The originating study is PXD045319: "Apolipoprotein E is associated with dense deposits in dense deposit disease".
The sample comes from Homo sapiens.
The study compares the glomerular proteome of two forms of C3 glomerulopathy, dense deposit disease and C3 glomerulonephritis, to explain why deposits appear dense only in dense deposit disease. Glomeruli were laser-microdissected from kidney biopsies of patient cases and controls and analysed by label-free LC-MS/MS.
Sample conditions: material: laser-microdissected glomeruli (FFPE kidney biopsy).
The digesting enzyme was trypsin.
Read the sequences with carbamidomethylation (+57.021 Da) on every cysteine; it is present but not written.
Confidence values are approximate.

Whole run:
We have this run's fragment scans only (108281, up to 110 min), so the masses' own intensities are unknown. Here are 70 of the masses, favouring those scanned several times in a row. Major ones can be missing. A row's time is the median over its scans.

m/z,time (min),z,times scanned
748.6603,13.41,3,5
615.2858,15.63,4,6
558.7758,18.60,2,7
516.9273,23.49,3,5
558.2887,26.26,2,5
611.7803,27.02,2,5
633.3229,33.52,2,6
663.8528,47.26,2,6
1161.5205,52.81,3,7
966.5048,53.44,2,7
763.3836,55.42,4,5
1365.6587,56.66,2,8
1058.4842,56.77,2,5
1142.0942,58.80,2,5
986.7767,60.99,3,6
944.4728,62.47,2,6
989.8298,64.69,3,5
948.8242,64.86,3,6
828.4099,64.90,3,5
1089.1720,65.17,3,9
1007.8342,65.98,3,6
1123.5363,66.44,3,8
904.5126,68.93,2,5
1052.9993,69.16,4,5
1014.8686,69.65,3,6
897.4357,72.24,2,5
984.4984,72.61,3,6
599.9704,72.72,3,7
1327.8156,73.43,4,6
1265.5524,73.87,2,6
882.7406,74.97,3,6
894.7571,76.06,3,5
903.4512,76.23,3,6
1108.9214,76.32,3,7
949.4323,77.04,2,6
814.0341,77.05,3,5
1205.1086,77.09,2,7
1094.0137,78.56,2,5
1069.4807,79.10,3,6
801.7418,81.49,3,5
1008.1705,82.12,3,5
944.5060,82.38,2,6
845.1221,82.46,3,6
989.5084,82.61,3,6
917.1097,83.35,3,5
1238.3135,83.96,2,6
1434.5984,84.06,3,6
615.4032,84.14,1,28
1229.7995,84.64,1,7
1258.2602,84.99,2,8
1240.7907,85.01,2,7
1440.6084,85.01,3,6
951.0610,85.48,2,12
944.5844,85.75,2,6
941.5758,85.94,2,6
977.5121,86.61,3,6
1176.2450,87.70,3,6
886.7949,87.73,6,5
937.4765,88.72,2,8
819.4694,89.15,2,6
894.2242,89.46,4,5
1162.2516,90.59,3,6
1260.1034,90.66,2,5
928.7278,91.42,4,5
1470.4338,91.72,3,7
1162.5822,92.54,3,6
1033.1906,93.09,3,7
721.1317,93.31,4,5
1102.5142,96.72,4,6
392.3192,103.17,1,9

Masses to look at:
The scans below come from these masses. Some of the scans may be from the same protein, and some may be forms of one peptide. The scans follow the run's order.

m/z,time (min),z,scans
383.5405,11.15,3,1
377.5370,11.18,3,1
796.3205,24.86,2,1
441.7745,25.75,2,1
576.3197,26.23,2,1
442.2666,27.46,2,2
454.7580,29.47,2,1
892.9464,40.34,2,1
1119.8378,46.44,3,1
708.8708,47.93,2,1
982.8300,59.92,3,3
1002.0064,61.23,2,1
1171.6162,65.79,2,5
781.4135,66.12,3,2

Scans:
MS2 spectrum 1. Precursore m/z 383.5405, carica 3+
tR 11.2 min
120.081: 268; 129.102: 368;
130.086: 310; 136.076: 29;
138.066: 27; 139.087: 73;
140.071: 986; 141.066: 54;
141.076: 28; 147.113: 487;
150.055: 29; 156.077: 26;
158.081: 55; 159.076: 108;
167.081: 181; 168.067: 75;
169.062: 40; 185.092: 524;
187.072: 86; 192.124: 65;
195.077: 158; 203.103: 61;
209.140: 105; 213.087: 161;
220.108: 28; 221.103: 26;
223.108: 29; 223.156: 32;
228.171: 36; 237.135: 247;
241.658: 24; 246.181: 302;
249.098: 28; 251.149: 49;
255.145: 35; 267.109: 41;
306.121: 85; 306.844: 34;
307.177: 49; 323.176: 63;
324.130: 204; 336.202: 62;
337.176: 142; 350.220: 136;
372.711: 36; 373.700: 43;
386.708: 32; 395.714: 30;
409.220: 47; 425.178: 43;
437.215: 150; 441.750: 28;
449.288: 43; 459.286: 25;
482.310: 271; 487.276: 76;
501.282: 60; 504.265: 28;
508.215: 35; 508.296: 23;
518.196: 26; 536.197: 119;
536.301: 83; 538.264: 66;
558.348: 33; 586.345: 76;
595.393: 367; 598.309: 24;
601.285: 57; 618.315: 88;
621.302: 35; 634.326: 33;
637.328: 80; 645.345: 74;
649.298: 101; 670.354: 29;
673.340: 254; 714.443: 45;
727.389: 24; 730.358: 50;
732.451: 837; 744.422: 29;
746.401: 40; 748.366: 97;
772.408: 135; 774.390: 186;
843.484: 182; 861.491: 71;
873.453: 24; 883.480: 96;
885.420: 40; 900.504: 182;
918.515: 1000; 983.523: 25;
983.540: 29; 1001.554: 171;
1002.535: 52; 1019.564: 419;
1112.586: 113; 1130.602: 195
Best match: ETGEHLVHVK - very strong, 99%
Labelled peaks:
- 147.11: y1
- 246.18: y2
- 192.12: y3 2+
- 482.31: y4
- 241.66: y4 2+
- 595.39: y5
- 732.45: y6
- 861.49: y7
- 918.52: y8
- 306.84: y8 3+
- 1019.56: y9
- 129.10: y1-H2O
- 130.09: y1-NH3
- 228.17: y2-H2O
- 843.48: y7-H2O
- 900.50: y8-H2O
- 1001.55: y9-H2O
- 1002.54: y9-NH3
- 501.28: y9-H2O 2+
- 213.09: b2-H2O
- 649.30: b6-H2O
- 748.37: b7-H2O
- 885.42: b8-H2O
- 203.10: a2
- 141.07: int(TG-H2O)
- 159.08: int(TG)
- 169.06: int(GE-H2O)
- 187.07: int(GE)
- 209.14: int(VH-CO)
- 223.16: int(HL-CO)
- 237.14: int(VH)
- 249.10: int(EH-H2O)
- 251.15: int(HL)
- 267.11: int(EH)
- 306.12: int(GEH-H2O)
- 324.13: int(GEH)
- 336.20: int(VHV)
- 350.22: int(HLV)
- 425.18: int(TGEH)
- 437.22: int(GEHL)
- 449.29: int(LVHV)
- 487.28: int(HLVH)

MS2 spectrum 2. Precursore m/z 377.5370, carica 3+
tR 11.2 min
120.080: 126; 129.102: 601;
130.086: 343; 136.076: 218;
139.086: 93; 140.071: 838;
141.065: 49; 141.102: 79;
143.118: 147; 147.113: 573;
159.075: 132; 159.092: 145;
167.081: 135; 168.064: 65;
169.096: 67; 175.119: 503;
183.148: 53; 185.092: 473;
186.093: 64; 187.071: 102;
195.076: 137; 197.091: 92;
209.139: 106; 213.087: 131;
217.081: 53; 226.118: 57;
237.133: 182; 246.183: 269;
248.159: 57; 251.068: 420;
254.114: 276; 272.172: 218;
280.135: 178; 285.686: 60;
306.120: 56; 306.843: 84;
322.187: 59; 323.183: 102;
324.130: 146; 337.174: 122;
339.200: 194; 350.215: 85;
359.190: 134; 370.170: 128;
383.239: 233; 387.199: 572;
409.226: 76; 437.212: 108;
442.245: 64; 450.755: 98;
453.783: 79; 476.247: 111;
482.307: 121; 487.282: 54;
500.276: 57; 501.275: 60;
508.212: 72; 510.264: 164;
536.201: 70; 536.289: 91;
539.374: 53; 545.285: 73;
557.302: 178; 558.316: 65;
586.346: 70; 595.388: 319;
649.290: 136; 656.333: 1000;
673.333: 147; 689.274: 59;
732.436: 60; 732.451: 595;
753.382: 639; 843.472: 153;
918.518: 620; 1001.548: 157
Compared with scan 1, this peptide measures about 18.01 Da lighter. Shared peaks include that scan's y1, y2, y4, y5, y6, y8 and y8 3+. Moved by the same mass: scan 1's y9 to 1001.55.
Best match: ET(-h2o)GEHLVHVK - weak, 50%; else ETGE(-h2o)HLVHVK - very weak, 35%
Labelled peaks for the first candidate:
- 147.11: y1
- 246.18: y2
- 383.24: y3
- 482.31: y4
- 595.39: y5
- 732.45: y6
- 918.52: y8
- 306.84: y8 3+
- 1001.55: y9
- 501.28: y9 2+
- 213.09: b2
- 536.20: b5
- 649.29: b6
- 129.10: y1-H2O
- 130.09: y1-NH3
- 843.47: y7-H2O
- 450.76: y8-H2O 2+
- 195.08: b2-H2O
- 185.09: a2
- 508.21: a5
- 306.12: int(GEH-H2O)
- 324.13: int(GEH)
- 350.22: int(HLV)
- 437.21: int(GEHL)

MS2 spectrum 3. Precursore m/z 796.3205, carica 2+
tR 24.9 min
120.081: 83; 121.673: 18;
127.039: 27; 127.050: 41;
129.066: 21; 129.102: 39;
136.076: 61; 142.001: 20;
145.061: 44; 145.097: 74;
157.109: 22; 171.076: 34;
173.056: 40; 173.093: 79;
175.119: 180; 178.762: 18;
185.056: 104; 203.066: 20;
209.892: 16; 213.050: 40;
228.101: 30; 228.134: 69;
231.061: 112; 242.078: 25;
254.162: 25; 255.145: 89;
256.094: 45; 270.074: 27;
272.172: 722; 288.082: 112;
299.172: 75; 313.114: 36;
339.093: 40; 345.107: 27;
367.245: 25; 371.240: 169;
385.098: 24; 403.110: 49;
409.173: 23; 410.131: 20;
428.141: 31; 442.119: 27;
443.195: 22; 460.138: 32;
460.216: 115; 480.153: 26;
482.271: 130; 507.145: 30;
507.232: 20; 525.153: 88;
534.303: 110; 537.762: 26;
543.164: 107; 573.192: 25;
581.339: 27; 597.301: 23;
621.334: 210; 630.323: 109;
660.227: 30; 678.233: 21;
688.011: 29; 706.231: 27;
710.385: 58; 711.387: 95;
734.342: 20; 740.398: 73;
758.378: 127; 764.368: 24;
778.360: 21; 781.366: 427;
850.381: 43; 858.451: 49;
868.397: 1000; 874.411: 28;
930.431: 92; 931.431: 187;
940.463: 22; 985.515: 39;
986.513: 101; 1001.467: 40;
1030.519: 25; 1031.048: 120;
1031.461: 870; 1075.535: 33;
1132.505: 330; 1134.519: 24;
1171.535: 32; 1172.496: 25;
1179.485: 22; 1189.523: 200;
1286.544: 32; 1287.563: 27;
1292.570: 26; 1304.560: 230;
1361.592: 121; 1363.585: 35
Best match: DN(deam)GN(deam)GTYSCSYVPR - strong, 95%
Labelled peaks:
- 175.12: y1
- 272.17: y2
- 371.24: y3
- 534.30: y4
- 621.33: y5
- 781.37: y6
- 868.40: y7
- 1031.46: y8
- 1132.51: y9
- 1189.52: y10
- 1304.56: y11
- 231.06: b2
- 288.08: b3
- 403.11: b4
- 157.11: y1-H2O
- 254.16: y2-H2O
- 255.15: y2-NH3
- 850.38: y7-H2O
- 507.23: y8-H2O 2+
- 1172.50: y10-NH3
- 1286.54: y11-H2O
- 213.05: b2-H2O
- 270.07: b3-H2O
- 385.10: b4-H2O
- 442.12: b5-H2O
- 543.16: b6-H2O
- 706.23: b7-H2O
- 203.07: a2
- 145.06: int(N(deam)G-CO)
- 173.06: int(N(deam)G)
- 409.17: int(GTYS)
- 136.08: imm(Y)

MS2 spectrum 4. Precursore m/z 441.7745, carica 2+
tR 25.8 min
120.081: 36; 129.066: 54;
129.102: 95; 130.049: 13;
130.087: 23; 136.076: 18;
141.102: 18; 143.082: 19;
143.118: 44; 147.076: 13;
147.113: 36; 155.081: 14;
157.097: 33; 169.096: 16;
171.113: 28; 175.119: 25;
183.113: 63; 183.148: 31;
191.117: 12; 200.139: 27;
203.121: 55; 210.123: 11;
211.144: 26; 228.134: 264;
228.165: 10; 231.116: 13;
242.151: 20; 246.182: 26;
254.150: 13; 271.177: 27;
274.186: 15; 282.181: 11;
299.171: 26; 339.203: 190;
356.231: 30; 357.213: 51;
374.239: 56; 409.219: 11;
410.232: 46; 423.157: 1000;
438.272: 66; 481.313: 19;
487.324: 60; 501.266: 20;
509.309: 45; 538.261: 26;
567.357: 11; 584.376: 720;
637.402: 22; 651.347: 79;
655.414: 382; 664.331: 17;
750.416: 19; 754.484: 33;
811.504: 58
Best match: AGVAPLQVK - very strong, 99%
Labelled peaks:
- 147.11: y1
- 246.18: y2
- 374.24: y3
- 487.32: y4
- 584.38: y5
- 655.41: y6
- 754.48: y7
- 811.50: y8
- 129.07: b2
- 228.13: b3
- 299.17: b4
- 509.31: b6
- 129.10: y1-H2O
- 130.09: y1-NH3
- 356.23: y3-H2O
- 357.21: y3-NH3
- 210.12: b3-H2O
- 200.14: a3
- 271.18: a4
- 481.31: a6
- 141.10: int(AP-CO)
- 143.12: int(VA-CO)
- 157.10: int(GV)
- 169.10: int(AP)
- 171.11: int(VA)
- 183.15: int(PL-CO)
- 211.14: int(PL)
- 242.15: int(LQ)
- 282.18: int(APL)
- 339.20: int(PLQ)
- 438.27: int(PLQV)

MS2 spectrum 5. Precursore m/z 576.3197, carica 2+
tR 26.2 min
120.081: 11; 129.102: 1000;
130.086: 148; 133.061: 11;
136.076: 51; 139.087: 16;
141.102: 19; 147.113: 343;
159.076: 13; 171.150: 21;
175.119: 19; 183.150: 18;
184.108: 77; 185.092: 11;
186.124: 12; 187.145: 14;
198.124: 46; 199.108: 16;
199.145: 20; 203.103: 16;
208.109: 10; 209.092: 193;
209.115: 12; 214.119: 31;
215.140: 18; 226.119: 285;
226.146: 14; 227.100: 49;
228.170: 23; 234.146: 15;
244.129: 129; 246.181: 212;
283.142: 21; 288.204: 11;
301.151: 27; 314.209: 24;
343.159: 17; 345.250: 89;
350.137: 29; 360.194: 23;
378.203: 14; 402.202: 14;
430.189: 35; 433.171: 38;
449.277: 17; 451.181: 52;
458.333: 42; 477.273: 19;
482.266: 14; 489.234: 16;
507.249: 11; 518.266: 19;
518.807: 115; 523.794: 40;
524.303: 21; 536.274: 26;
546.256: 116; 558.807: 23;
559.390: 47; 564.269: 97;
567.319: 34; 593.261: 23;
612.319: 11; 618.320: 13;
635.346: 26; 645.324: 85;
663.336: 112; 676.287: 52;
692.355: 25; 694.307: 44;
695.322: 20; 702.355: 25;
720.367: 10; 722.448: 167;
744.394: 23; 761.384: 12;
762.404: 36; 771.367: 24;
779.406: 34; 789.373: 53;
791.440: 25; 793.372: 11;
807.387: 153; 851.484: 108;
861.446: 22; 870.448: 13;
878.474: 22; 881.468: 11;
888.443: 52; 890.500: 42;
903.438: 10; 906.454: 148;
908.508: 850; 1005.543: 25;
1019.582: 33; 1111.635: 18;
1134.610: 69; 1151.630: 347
Best match: DKGEYTLVVK - very strong, 99%
Labelled peaks:
- 147.11: y1
- 246.18: y2
- 345.25: y3
- 458.33: y4
- 559.39: y5
- 722.45: y6
- 851.48: y7
- 908.51: y8
- 518.81: y9 2+
- 244.13: b2
- 301.15: b3
- 430.19: b4
- 593.26: b5
- 694.31: b6
- 807.39: b7
- 906.45: b8
- 1005.54: b9
- 129.10: y1-H2O
- 130.09: y1-NH3
- 228.17: y2-H2O
- 890.50: y8-H2O
- 1019.58: y9-NH3
- 226.12: b2-H2O
- 227.10: b2-NH3
- 283.14: b3-H2O
- 676.29: b6-H2O
- 789.37: b7-H2O
- 888.44: b8-H2O
- 402.20: a4
- 567.32: p-H2O 2+
- 1151.63: p
- 171.15: int(VV-CO)
- 186.12: int(KG)
- 187.15: int(TL-CO)
- 199.15: int(VV)
- 215.14: int(TL)
- 314.21: int(TLV)
- 350.14: int(GEY)
- 360.19: int(YTL-H2O)
- 378.20: int(YTL)
- 451.18: int(GEYT)
- 477.27: int(YTLV)
- 507.25: int(EYTL)
- 136.08: imm(Y)

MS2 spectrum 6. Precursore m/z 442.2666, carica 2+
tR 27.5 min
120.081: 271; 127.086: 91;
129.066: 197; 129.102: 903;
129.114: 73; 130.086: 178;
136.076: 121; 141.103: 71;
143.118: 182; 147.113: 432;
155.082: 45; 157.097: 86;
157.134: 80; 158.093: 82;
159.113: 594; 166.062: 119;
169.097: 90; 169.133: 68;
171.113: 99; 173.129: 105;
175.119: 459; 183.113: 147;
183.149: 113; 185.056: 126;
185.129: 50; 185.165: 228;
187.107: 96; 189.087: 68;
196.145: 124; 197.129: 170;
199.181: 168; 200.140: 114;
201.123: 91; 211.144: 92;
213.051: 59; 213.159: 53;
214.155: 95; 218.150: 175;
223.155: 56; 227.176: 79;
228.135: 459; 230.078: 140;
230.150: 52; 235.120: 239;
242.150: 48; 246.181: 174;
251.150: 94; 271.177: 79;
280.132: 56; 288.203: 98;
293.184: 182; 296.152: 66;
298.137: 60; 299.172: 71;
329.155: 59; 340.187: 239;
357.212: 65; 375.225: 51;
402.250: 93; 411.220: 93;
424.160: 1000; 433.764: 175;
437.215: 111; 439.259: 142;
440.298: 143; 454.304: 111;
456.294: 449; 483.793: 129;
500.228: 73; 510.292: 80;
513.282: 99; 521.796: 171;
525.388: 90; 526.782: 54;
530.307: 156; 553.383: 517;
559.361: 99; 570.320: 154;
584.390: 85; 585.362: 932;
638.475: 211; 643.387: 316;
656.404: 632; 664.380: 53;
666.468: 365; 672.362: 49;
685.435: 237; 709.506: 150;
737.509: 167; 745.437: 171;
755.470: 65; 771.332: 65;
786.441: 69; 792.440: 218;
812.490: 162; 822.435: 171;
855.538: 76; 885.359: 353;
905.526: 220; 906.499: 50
Compared with scan 4, the neutral mass is about 0.98 Da heavier. Recurring here: scan 4's b2, b3, b4, y1 and y2. Shifted by that mass: that scan's y3 to 375.23, y5 to 585.36, y6 to 656.40, y7 to 755.47, y8 to 812.49.
Best match: AGVAPLQ(deam)VK - very strong, 98%
Labelled peaks:
- 147.11: y1
- 246.18: y2
- 375.23: y3
- 585.36: y5
- 293.18: y5 2+
- 656.40: y6
- 755.47: y7
- 812.49: y8
- 129.07: b2
- 228.14: b3
- 299.17: b4
- 129.10: y1-H2O
- 130.09: y1-NH3
- 357.21: y3-H2O
- 200.14: a3
- 271.18: a4
- 340.19: int(PLQ(deam))
- 439.26: int(PLQ(deam)V)

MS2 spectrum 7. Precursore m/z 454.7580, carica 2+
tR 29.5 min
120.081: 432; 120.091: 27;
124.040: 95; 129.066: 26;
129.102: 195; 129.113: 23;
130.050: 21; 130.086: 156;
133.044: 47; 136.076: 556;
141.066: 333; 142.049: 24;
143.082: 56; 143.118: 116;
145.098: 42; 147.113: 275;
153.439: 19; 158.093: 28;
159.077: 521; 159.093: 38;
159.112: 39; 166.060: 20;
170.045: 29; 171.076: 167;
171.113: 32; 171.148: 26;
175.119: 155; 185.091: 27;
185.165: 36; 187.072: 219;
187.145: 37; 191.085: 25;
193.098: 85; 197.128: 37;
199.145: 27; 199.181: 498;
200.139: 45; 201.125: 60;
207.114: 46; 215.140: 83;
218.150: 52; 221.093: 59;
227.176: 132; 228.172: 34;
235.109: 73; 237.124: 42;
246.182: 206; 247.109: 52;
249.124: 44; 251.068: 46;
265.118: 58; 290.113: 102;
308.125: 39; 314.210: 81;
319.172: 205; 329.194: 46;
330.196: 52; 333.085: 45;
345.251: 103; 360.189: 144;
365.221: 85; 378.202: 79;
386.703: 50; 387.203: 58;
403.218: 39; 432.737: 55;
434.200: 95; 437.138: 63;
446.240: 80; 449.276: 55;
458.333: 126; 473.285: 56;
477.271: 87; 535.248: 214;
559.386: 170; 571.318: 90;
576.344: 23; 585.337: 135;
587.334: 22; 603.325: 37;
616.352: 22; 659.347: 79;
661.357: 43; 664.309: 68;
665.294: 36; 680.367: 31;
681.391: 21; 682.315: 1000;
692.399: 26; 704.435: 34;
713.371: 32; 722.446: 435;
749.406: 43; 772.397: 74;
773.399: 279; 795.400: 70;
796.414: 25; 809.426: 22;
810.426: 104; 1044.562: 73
Compared with scan 5, the neutral mass is about 243.12 Da lighter. Recurring here: that scan's y1, y2, y3, y4, y5 and y6. Shifted by that mass: scan 5's b4 to 187.07 (b2 here).
Best match: GEYTLVVK - very strong, 99%
Labelled peaks:
- 147.11: y1
- 246.18: y2
- 345.25: y3
- 458.33: y4
- 559.39: y5
- 722.45: y6
- 187.07: b2
- 129.10: y1-H2O
- 130.09: y1-NH3
- 228.17: y2-H2O
- 704.44: y6-H2O
- 159.08: a2
- 314.21: int(TLV)
- 378.20: int(YTL)
- 477.27: int(YTLV)
- 136.08: imm(Y)

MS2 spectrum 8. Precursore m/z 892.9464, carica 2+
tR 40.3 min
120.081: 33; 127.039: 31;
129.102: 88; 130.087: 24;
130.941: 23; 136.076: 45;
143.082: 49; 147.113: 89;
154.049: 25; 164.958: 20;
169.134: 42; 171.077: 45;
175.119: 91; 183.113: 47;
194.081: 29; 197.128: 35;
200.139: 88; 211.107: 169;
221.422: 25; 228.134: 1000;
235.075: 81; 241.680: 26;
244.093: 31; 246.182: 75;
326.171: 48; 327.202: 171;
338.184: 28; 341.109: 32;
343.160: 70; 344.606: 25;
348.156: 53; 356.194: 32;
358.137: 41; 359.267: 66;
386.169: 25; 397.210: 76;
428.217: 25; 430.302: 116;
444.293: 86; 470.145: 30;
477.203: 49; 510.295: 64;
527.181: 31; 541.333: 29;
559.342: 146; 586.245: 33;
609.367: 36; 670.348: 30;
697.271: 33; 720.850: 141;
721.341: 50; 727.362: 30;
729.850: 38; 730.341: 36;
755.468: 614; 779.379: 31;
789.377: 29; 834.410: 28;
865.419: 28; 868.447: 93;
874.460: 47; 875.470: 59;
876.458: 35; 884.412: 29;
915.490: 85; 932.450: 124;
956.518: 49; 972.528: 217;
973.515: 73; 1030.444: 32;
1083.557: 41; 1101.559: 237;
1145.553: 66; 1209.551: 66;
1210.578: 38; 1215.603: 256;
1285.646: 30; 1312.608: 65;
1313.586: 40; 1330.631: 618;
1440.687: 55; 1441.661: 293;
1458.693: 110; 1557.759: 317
Best match: VQVQDNEGCPVEALVK - very strong, 99%
Labelled peaks:
- 147.11: y1
- 246.18: y2
- 359.27: y3
- 430.30: y4
- 559.34: y5
- 755.47: y7
- 915.49: y8
- 972.53: y9
- 1101.56: y10
- 1215.60: y11
- 1330.63: y12
- 1458.69: y13
- 729.85: y13 2+
- 1557.76: y14
- 779.38: y14 2+
- 228.13: b2
- 327.20: b3
- 129.10: y1-H2O
- 130.09: y1-NH3
- 541.33: y5-H2O
- 1083.56: y10-H2O
- 1312.61: y12-H2O
- 1313.59: y12-NH3
- 1440.69: y13-H2O
- 1441.66: y13-NH3
- 720.85: y13-H2O 2+
- 721.34: y13-NH3 2+
- 834.41: y15-H2O 2+
- 211.11: b2-NH3
- 200.14: a2
- 169.13: int(PV-CO)
- 197.13: int(PV)
- 244.09: int(QD)
- 326.17: int(PVE)
- 343.16: int(VQD)
- 356.19: int(QVQ)
- 358.14: int(QDN)
- 397.21: int(PVEA)
- 510.30: int(PVEAL)

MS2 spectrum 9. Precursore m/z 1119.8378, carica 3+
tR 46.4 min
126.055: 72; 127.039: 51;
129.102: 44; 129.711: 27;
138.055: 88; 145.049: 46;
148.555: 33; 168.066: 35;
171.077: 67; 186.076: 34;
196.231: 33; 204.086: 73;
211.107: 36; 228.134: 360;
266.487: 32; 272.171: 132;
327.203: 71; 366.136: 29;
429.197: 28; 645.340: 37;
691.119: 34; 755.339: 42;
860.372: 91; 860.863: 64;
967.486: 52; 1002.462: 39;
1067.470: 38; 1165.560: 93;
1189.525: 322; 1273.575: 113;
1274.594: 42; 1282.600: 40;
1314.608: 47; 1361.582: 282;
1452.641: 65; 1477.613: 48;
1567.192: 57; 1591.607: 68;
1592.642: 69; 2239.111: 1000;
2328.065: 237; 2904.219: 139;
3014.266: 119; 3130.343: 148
Compared with scan 8, the neutral mass is about 1572.61 Da heavier. Shared peaks include that scan's b2 and b3. Shifted by that mass: that scan's y7 to 2328.07 (y21 here), y14 to 3130.34 (y28 here).
Best match: VQVQDNEGCPVEALVKDN(deam)GN(deam)GTYSCSYVPR - strong, 90%
Labelled peaks:
- 272.17: y2
- 1189.53: y10
- 1361.58: y12
- 1591.61: y14
- 860.37: y15 2+
- 2328.07: y21
- 3130.34: y28
- 228.13: b2
- 327.20: b3
- 3014.27: y27-NH3
- 211.11: b2-NH3

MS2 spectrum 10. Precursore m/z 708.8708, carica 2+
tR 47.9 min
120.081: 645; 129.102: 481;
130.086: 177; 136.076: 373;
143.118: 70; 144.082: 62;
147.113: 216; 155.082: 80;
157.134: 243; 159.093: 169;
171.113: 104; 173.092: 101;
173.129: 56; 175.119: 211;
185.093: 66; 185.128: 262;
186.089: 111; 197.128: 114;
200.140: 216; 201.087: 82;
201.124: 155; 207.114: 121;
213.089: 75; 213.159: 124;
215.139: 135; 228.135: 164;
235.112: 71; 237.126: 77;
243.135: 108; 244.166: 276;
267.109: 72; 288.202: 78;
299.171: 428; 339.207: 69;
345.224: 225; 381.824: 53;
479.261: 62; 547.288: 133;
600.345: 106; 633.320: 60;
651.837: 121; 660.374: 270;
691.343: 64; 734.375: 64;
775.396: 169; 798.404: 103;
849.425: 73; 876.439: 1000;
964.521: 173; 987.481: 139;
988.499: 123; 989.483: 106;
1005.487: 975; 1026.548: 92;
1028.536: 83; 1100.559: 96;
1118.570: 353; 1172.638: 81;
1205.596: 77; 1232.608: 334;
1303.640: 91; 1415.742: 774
Best match: IANLQ(deam)TDLSDGLR - very strong, 99%
Labelled peaks:
- 175.12: y1
- 288.20: y2
- 345.22: y3
- 547.29: y5
- 660.37: y6
- 775.40: y7
- 876.44: y8
- 1005.49: y9
- 1118.57: y10
- 1232.61: y11
- 1303.64: y12
- 185.13: b2
- 299.17: b3
- 987.48: y9-H2O
- 1100.56: y10-H2O
- 157.13: a2
- 143.12: int(GL-CO)
- 171.11: int(GL)
- 173.13: int(LS-CO)
- 186.09: int(AN)
- 200.14: int(NL-CO)
- 201.12: int(LS)
- 215.14: int(LQ(deam)-CO)
- 228.14: int(NL)
- 243.14: int(LQ(deam))

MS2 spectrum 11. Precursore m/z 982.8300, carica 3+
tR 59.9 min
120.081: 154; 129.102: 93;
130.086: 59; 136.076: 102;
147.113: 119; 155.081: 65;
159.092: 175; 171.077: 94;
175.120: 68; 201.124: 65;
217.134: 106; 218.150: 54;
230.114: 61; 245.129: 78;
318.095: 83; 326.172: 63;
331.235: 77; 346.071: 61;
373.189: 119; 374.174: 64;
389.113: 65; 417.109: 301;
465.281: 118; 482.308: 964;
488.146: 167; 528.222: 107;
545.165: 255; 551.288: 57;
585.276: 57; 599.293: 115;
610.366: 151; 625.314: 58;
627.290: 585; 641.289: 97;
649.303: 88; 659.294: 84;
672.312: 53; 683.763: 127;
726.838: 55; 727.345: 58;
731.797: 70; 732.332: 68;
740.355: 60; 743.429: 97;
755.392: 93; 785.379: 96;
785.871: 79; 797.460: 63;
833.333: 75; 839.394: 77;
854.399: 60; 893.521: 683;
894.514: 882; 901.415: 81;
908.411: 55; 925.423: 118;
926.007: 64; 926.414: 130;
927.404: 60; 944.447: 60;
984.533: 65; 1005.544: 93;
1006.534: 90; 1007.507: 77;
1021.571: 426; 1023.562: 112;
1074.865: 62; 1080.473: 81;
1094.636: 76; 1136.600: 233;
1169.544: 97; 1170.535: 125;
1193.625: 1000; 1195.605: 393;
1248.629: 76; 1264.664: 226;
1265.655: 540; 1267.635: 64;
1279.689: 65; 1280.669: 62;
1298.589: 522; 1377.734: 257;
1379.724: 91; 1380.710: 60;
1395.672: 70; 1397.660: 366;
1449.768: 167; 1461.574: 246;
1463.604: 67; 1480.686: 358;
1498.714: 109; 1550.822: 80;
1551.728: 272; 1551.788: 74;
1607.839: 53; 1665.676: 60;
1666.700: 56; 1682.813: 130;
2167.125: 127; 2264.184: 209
Best match: FGGEHVPNSPFQ(deam)VTALAGDQPSVQPPLR - weak, 55%; else FGGEHVPN(deam)SPFQVTALAGDQPSVQPPLR - very weak, 35%
Labelled peaks for the first candidate:
- 175.12: y1
- 482.31: y4
- 610.37: y5
- 893.52: y8
- 1021.57: y9
- 1136.60: y10
- 1193.63: y11
- 1264.66: y12
- 1377.73: y13
- 528.22: b5
- 627.29: b6
- 925.42: b9
- 1169.54: b11
- 585.28: b11 2+
- 1298.59: b12
- 1397.66: b13
- 1498.71: b14
- 785.38: b15 2+
- 1682.81: b16
- 465.28: y4-NH3
- 641.29: b12-NH3 2+
- 1480.69: b14-H2O
- 1551.73: b15-H2O
- 599.29: a6
- 201.12: int(VT)
- 217.13: int(PF-CO)
- 245.13: int(PF)
- 374.17: int(PFQ(deam))
- 120.08: imm(F)

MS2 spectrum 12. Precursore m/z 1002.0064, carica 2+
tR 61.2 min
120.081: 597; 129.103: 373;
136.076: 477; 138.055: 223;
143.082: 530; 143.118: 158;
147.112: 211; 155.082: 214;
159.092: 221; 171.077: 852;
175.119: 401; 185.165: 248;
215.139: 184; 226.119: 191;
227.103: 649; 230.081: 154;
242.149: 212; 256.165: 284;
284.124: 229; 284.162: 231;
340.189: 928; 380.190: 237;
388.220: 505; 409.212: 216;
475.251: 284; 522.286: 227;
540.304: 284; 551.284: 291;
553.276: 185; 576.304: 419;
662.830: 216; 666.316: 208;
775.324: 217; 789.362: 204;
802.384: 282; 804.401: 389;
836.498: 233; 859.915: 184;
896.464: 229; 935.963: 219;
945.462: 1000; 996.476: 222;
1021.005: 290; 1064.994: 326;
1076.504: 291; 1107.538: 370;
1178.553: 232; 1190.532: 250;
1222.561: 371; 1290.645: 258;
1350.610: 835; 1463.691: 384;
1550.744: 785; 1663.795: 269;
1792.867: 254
Best match: IPEISIQDMTAQ(deam)VTSPSGK - strong, 95%
Labelled peaks:
- 147.11: y1
- 388.22: y4
- 475.25: y5
- 576.30: y6
- 804.40: y8
- 1107.54: y11
- 1222.56: y12
- 1350.61: y13
- 1463.69: y14
- 1550.74: y15
- 1663.80: y16
- 1792.87: y17
- 945.46: y18 2+
- 340.19: b3
- 540.30: b5
- 896.46: b8
- 129.10: y1-H2O
- 522.29: b5-H2O
- 227.10: int(PE)
- 242.15: int(IQ)

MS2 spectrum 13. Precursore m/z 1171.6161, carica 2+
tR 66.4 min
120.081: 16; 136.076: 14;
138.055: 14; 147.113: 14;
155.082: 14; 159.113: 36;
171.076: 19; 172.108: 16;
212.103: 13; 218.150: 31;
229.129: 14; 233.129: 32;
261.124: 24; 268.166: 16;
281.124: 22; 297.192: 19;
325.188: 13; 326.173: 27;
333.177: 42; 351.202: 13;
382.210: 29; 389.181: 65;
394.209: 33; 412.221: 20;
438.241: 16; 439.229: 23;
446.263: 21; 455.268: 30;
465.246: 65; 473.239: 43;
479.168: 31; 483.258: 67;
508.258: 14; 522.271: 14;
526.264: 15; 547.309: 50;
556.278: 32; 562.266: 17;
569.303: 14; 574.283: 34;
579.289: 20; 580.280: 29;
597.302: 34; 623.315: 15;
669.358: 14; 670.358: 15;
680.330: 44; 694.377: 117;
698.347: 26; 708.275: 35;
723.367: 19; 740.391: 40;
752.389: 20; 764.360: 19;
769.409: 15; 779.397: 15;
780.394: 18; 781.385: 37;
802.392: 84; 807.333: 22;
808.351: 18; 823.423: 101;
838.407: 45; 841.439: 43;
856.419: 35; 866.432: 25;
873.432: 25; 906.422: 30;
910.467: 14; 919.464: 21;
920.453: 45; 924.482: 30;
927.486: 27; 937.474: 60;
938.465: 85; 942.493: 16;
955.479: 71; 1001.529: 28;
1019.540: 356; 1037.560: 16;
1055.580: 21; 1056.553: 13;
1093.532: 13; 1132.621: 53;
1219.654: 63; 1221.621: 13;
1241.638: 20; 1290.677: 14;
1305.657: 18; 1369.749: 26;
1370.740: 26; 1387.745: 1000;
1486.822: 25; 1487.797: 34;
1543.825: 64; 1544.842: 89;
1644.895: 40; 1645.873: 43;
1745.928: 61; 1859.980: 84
Best match: ASGPGLNTTGVPASLPVEFTIDAK - very strong, 99%
Labelled peaks:
- 147.11: y1
- 218.15: y2
- 333.18: y3
- 446.26: y4
- 547.31: y5
- 694.38: y6
- 823.42: y7
- 1019.54: y9
- 1132.62: y10
- 1219.65: y11
- 1290.68: y12
- 1387.75: y13
- 1486.82: y14
- 1543.83: y15
- 1644.90: y16
- 1745.93: y17
- 1859.98: y18
- 483.26: b6
- 597.30: b7
- 698.35: b8
- 856.42: b10
- 955.48: b11
- 1001.53: y9-H2O
- 1369.75: y13-H2O
- 1370.74: y13-NH3
- 465.25: b6-H2O
- 579.29: b7-H2O
- 580.28: b7-NH3
- 680.33: b8-H2O
- 781.39: b9-H2O
- 838.41: b10-H2O
- 937.47: b11-H2O
- 938.47: b11-NH3
- 1305.66: b15-H2O
- 569.30: a7
- 927.49: a11
- 155.08: int(GP)
- 212.10: int(GPG)
- 268.17: int(PGL)
- 325.19: int(GPGL)
- 326.17: int(PVE)
- 382.21: int(PGLN)
- 473.24: int(PVEF)
- 574.28: int(PVEFT)
- 120.08: imm(F)

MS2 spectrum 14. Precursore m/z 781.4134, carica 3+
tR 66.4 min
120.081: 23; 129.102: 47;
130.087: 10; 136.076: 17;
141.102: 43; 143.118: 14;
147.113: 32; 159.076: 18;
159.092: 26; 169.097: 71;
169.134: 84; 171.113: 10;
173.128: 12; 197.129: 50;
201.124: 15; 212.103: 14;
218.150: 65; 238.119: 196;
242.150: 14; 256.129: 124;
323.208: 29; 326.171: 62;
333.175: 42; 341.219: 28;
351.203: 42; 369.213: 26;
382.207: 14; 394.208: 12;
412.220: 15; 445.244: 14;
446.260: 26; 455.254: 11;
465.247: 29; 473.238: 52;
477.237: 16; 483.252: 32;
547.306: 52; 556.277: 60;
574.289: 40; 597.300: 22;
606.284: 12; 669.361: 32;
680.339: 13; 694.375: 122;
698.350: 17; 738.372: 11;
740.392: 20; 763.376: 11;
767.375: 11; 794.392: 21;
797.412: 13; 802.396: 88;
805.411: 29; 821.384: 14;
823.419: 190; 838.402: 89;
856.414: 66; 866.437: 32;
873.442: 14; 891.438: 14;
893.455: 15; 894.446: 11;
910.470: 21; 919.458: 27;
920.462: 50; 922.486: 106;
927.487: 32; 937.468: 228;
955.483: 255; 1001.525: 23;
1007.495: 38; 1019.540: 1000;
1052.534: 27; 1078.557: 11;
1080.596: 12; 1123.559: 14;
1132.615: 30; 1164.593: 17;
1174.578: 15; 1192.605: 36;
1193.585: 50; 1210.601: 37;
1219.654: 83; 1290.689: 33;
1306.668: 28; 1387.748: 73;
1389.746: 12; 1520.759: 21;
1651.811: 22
Same neutral mass as scan 13, at another charge and at about the same time. Shared peaks include that scan's y5, y6, y7, y9, y10, y11, y12 and y13.
Best match: ASGPGLNTTGVPASLPVEFTIDAK - very strong, 99%
Labelled peaks:
- 147.11: y1
- 218.15: y2
- 333.18: y3
- 446.26: y4
- 547.31: y5
- 694.38: y6
- 823.42: y7
- 922.49: y8
- 1019.54: y9
- 1132.62: y10
- 1219.65: y11
- 1290.69: y12
- 1387.75: y13
- 159.08: b2
- 483.25: b6
- 597.30: b7
- 698.35: b8
- 856.41: b10
- 955.48: b11
- 1052.53: b12
- 1123.56: b13
- 1210.60: b14
- 129.10: y1-H2O
- 130.09: y1-NH3
- 201.12: y2-NH3
- 805.41: y7-H2O
- 1001.53: y9-H2O
- 465.25: b6-H2O
- 680.34: b8-H2O
- 838.40: b10-H2O
- 937.47: b11-H2O
- 1192.61: b14-H2O
- 1193.59: b14-NH3
- 1306.67: b15-NH3
- 927.49: a11
- 141.10: int(PA-CO)
- 143.12: int(GL-CO)
- 169.10: int(PA)
- 169.13: int(VP-CO)
- 171.11: int(GL)
- 197.13: int(VP)
- 212.10: int(GPG)
- 238.12: int(PAS-H2O)
- 256.13: int(PAS)
- 326.17: int(PVE)
- 369.21: int(PASL)
- 382.21: int(PGLN)
- 473.24: int(PVEF)
- 477.24: int(VEFT)
- 574.29: int(PVEFT)
- 120.08: imm(F)

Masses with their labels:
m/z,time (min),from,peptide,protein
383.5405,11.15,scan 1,ETGEHLVHVK,FLNA
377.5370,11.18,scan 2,ET(-h2o)GEHLVHVK (site uncertain),FLNA
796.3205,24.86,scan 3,DN(deam)GN(deam)GTYSCSYVPR,FLNA
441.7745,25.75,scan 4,AGVAPLQVK,FLNA
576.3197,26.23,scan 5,DKGEYTLVVK,FLNA
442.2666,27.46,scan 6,AGVAPLQ(deam)VK,FLNA
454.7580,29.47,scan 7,GEYTLVVK,FLNA
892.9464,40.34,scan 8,VQVQDNEGCPVEALVK,FLNA
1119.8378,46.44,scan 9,VQVQDNEGCPVEALVKDN(deam)GN(deam)GTYSCSYVPR,FLNA
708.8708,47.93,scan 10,IANLQ(deam)TDLSDGLR,FLNA
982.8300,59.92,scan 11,FGGEHVPNSPFQ(deam)VTALAGDQPSVQPPLR (site uncertain),FLNA
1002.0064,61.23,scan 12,IPEISIQDMTAQ(deam)VTSPSGK,FLNA
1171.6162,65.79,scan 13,ASGPGLNTTGVPASLPVEFTIDAK,FLNA
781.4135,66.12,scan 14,ASGPGLNTTGVPASLPVEFTIDAK,FLNA

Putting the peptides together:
- Scans 1, 2, 3, 4, 5, 6, 7, 8, 9, 10, 11, 12, 13 and 14: 11 peptides of Filamin-A (FLNA, P21333). These scans cover residues 64-76, 709-738, 1478-1486, 1550-1573, 1726-1753, 2015-2024, 2166-2184 and 2622-2631 of its 2647 residues.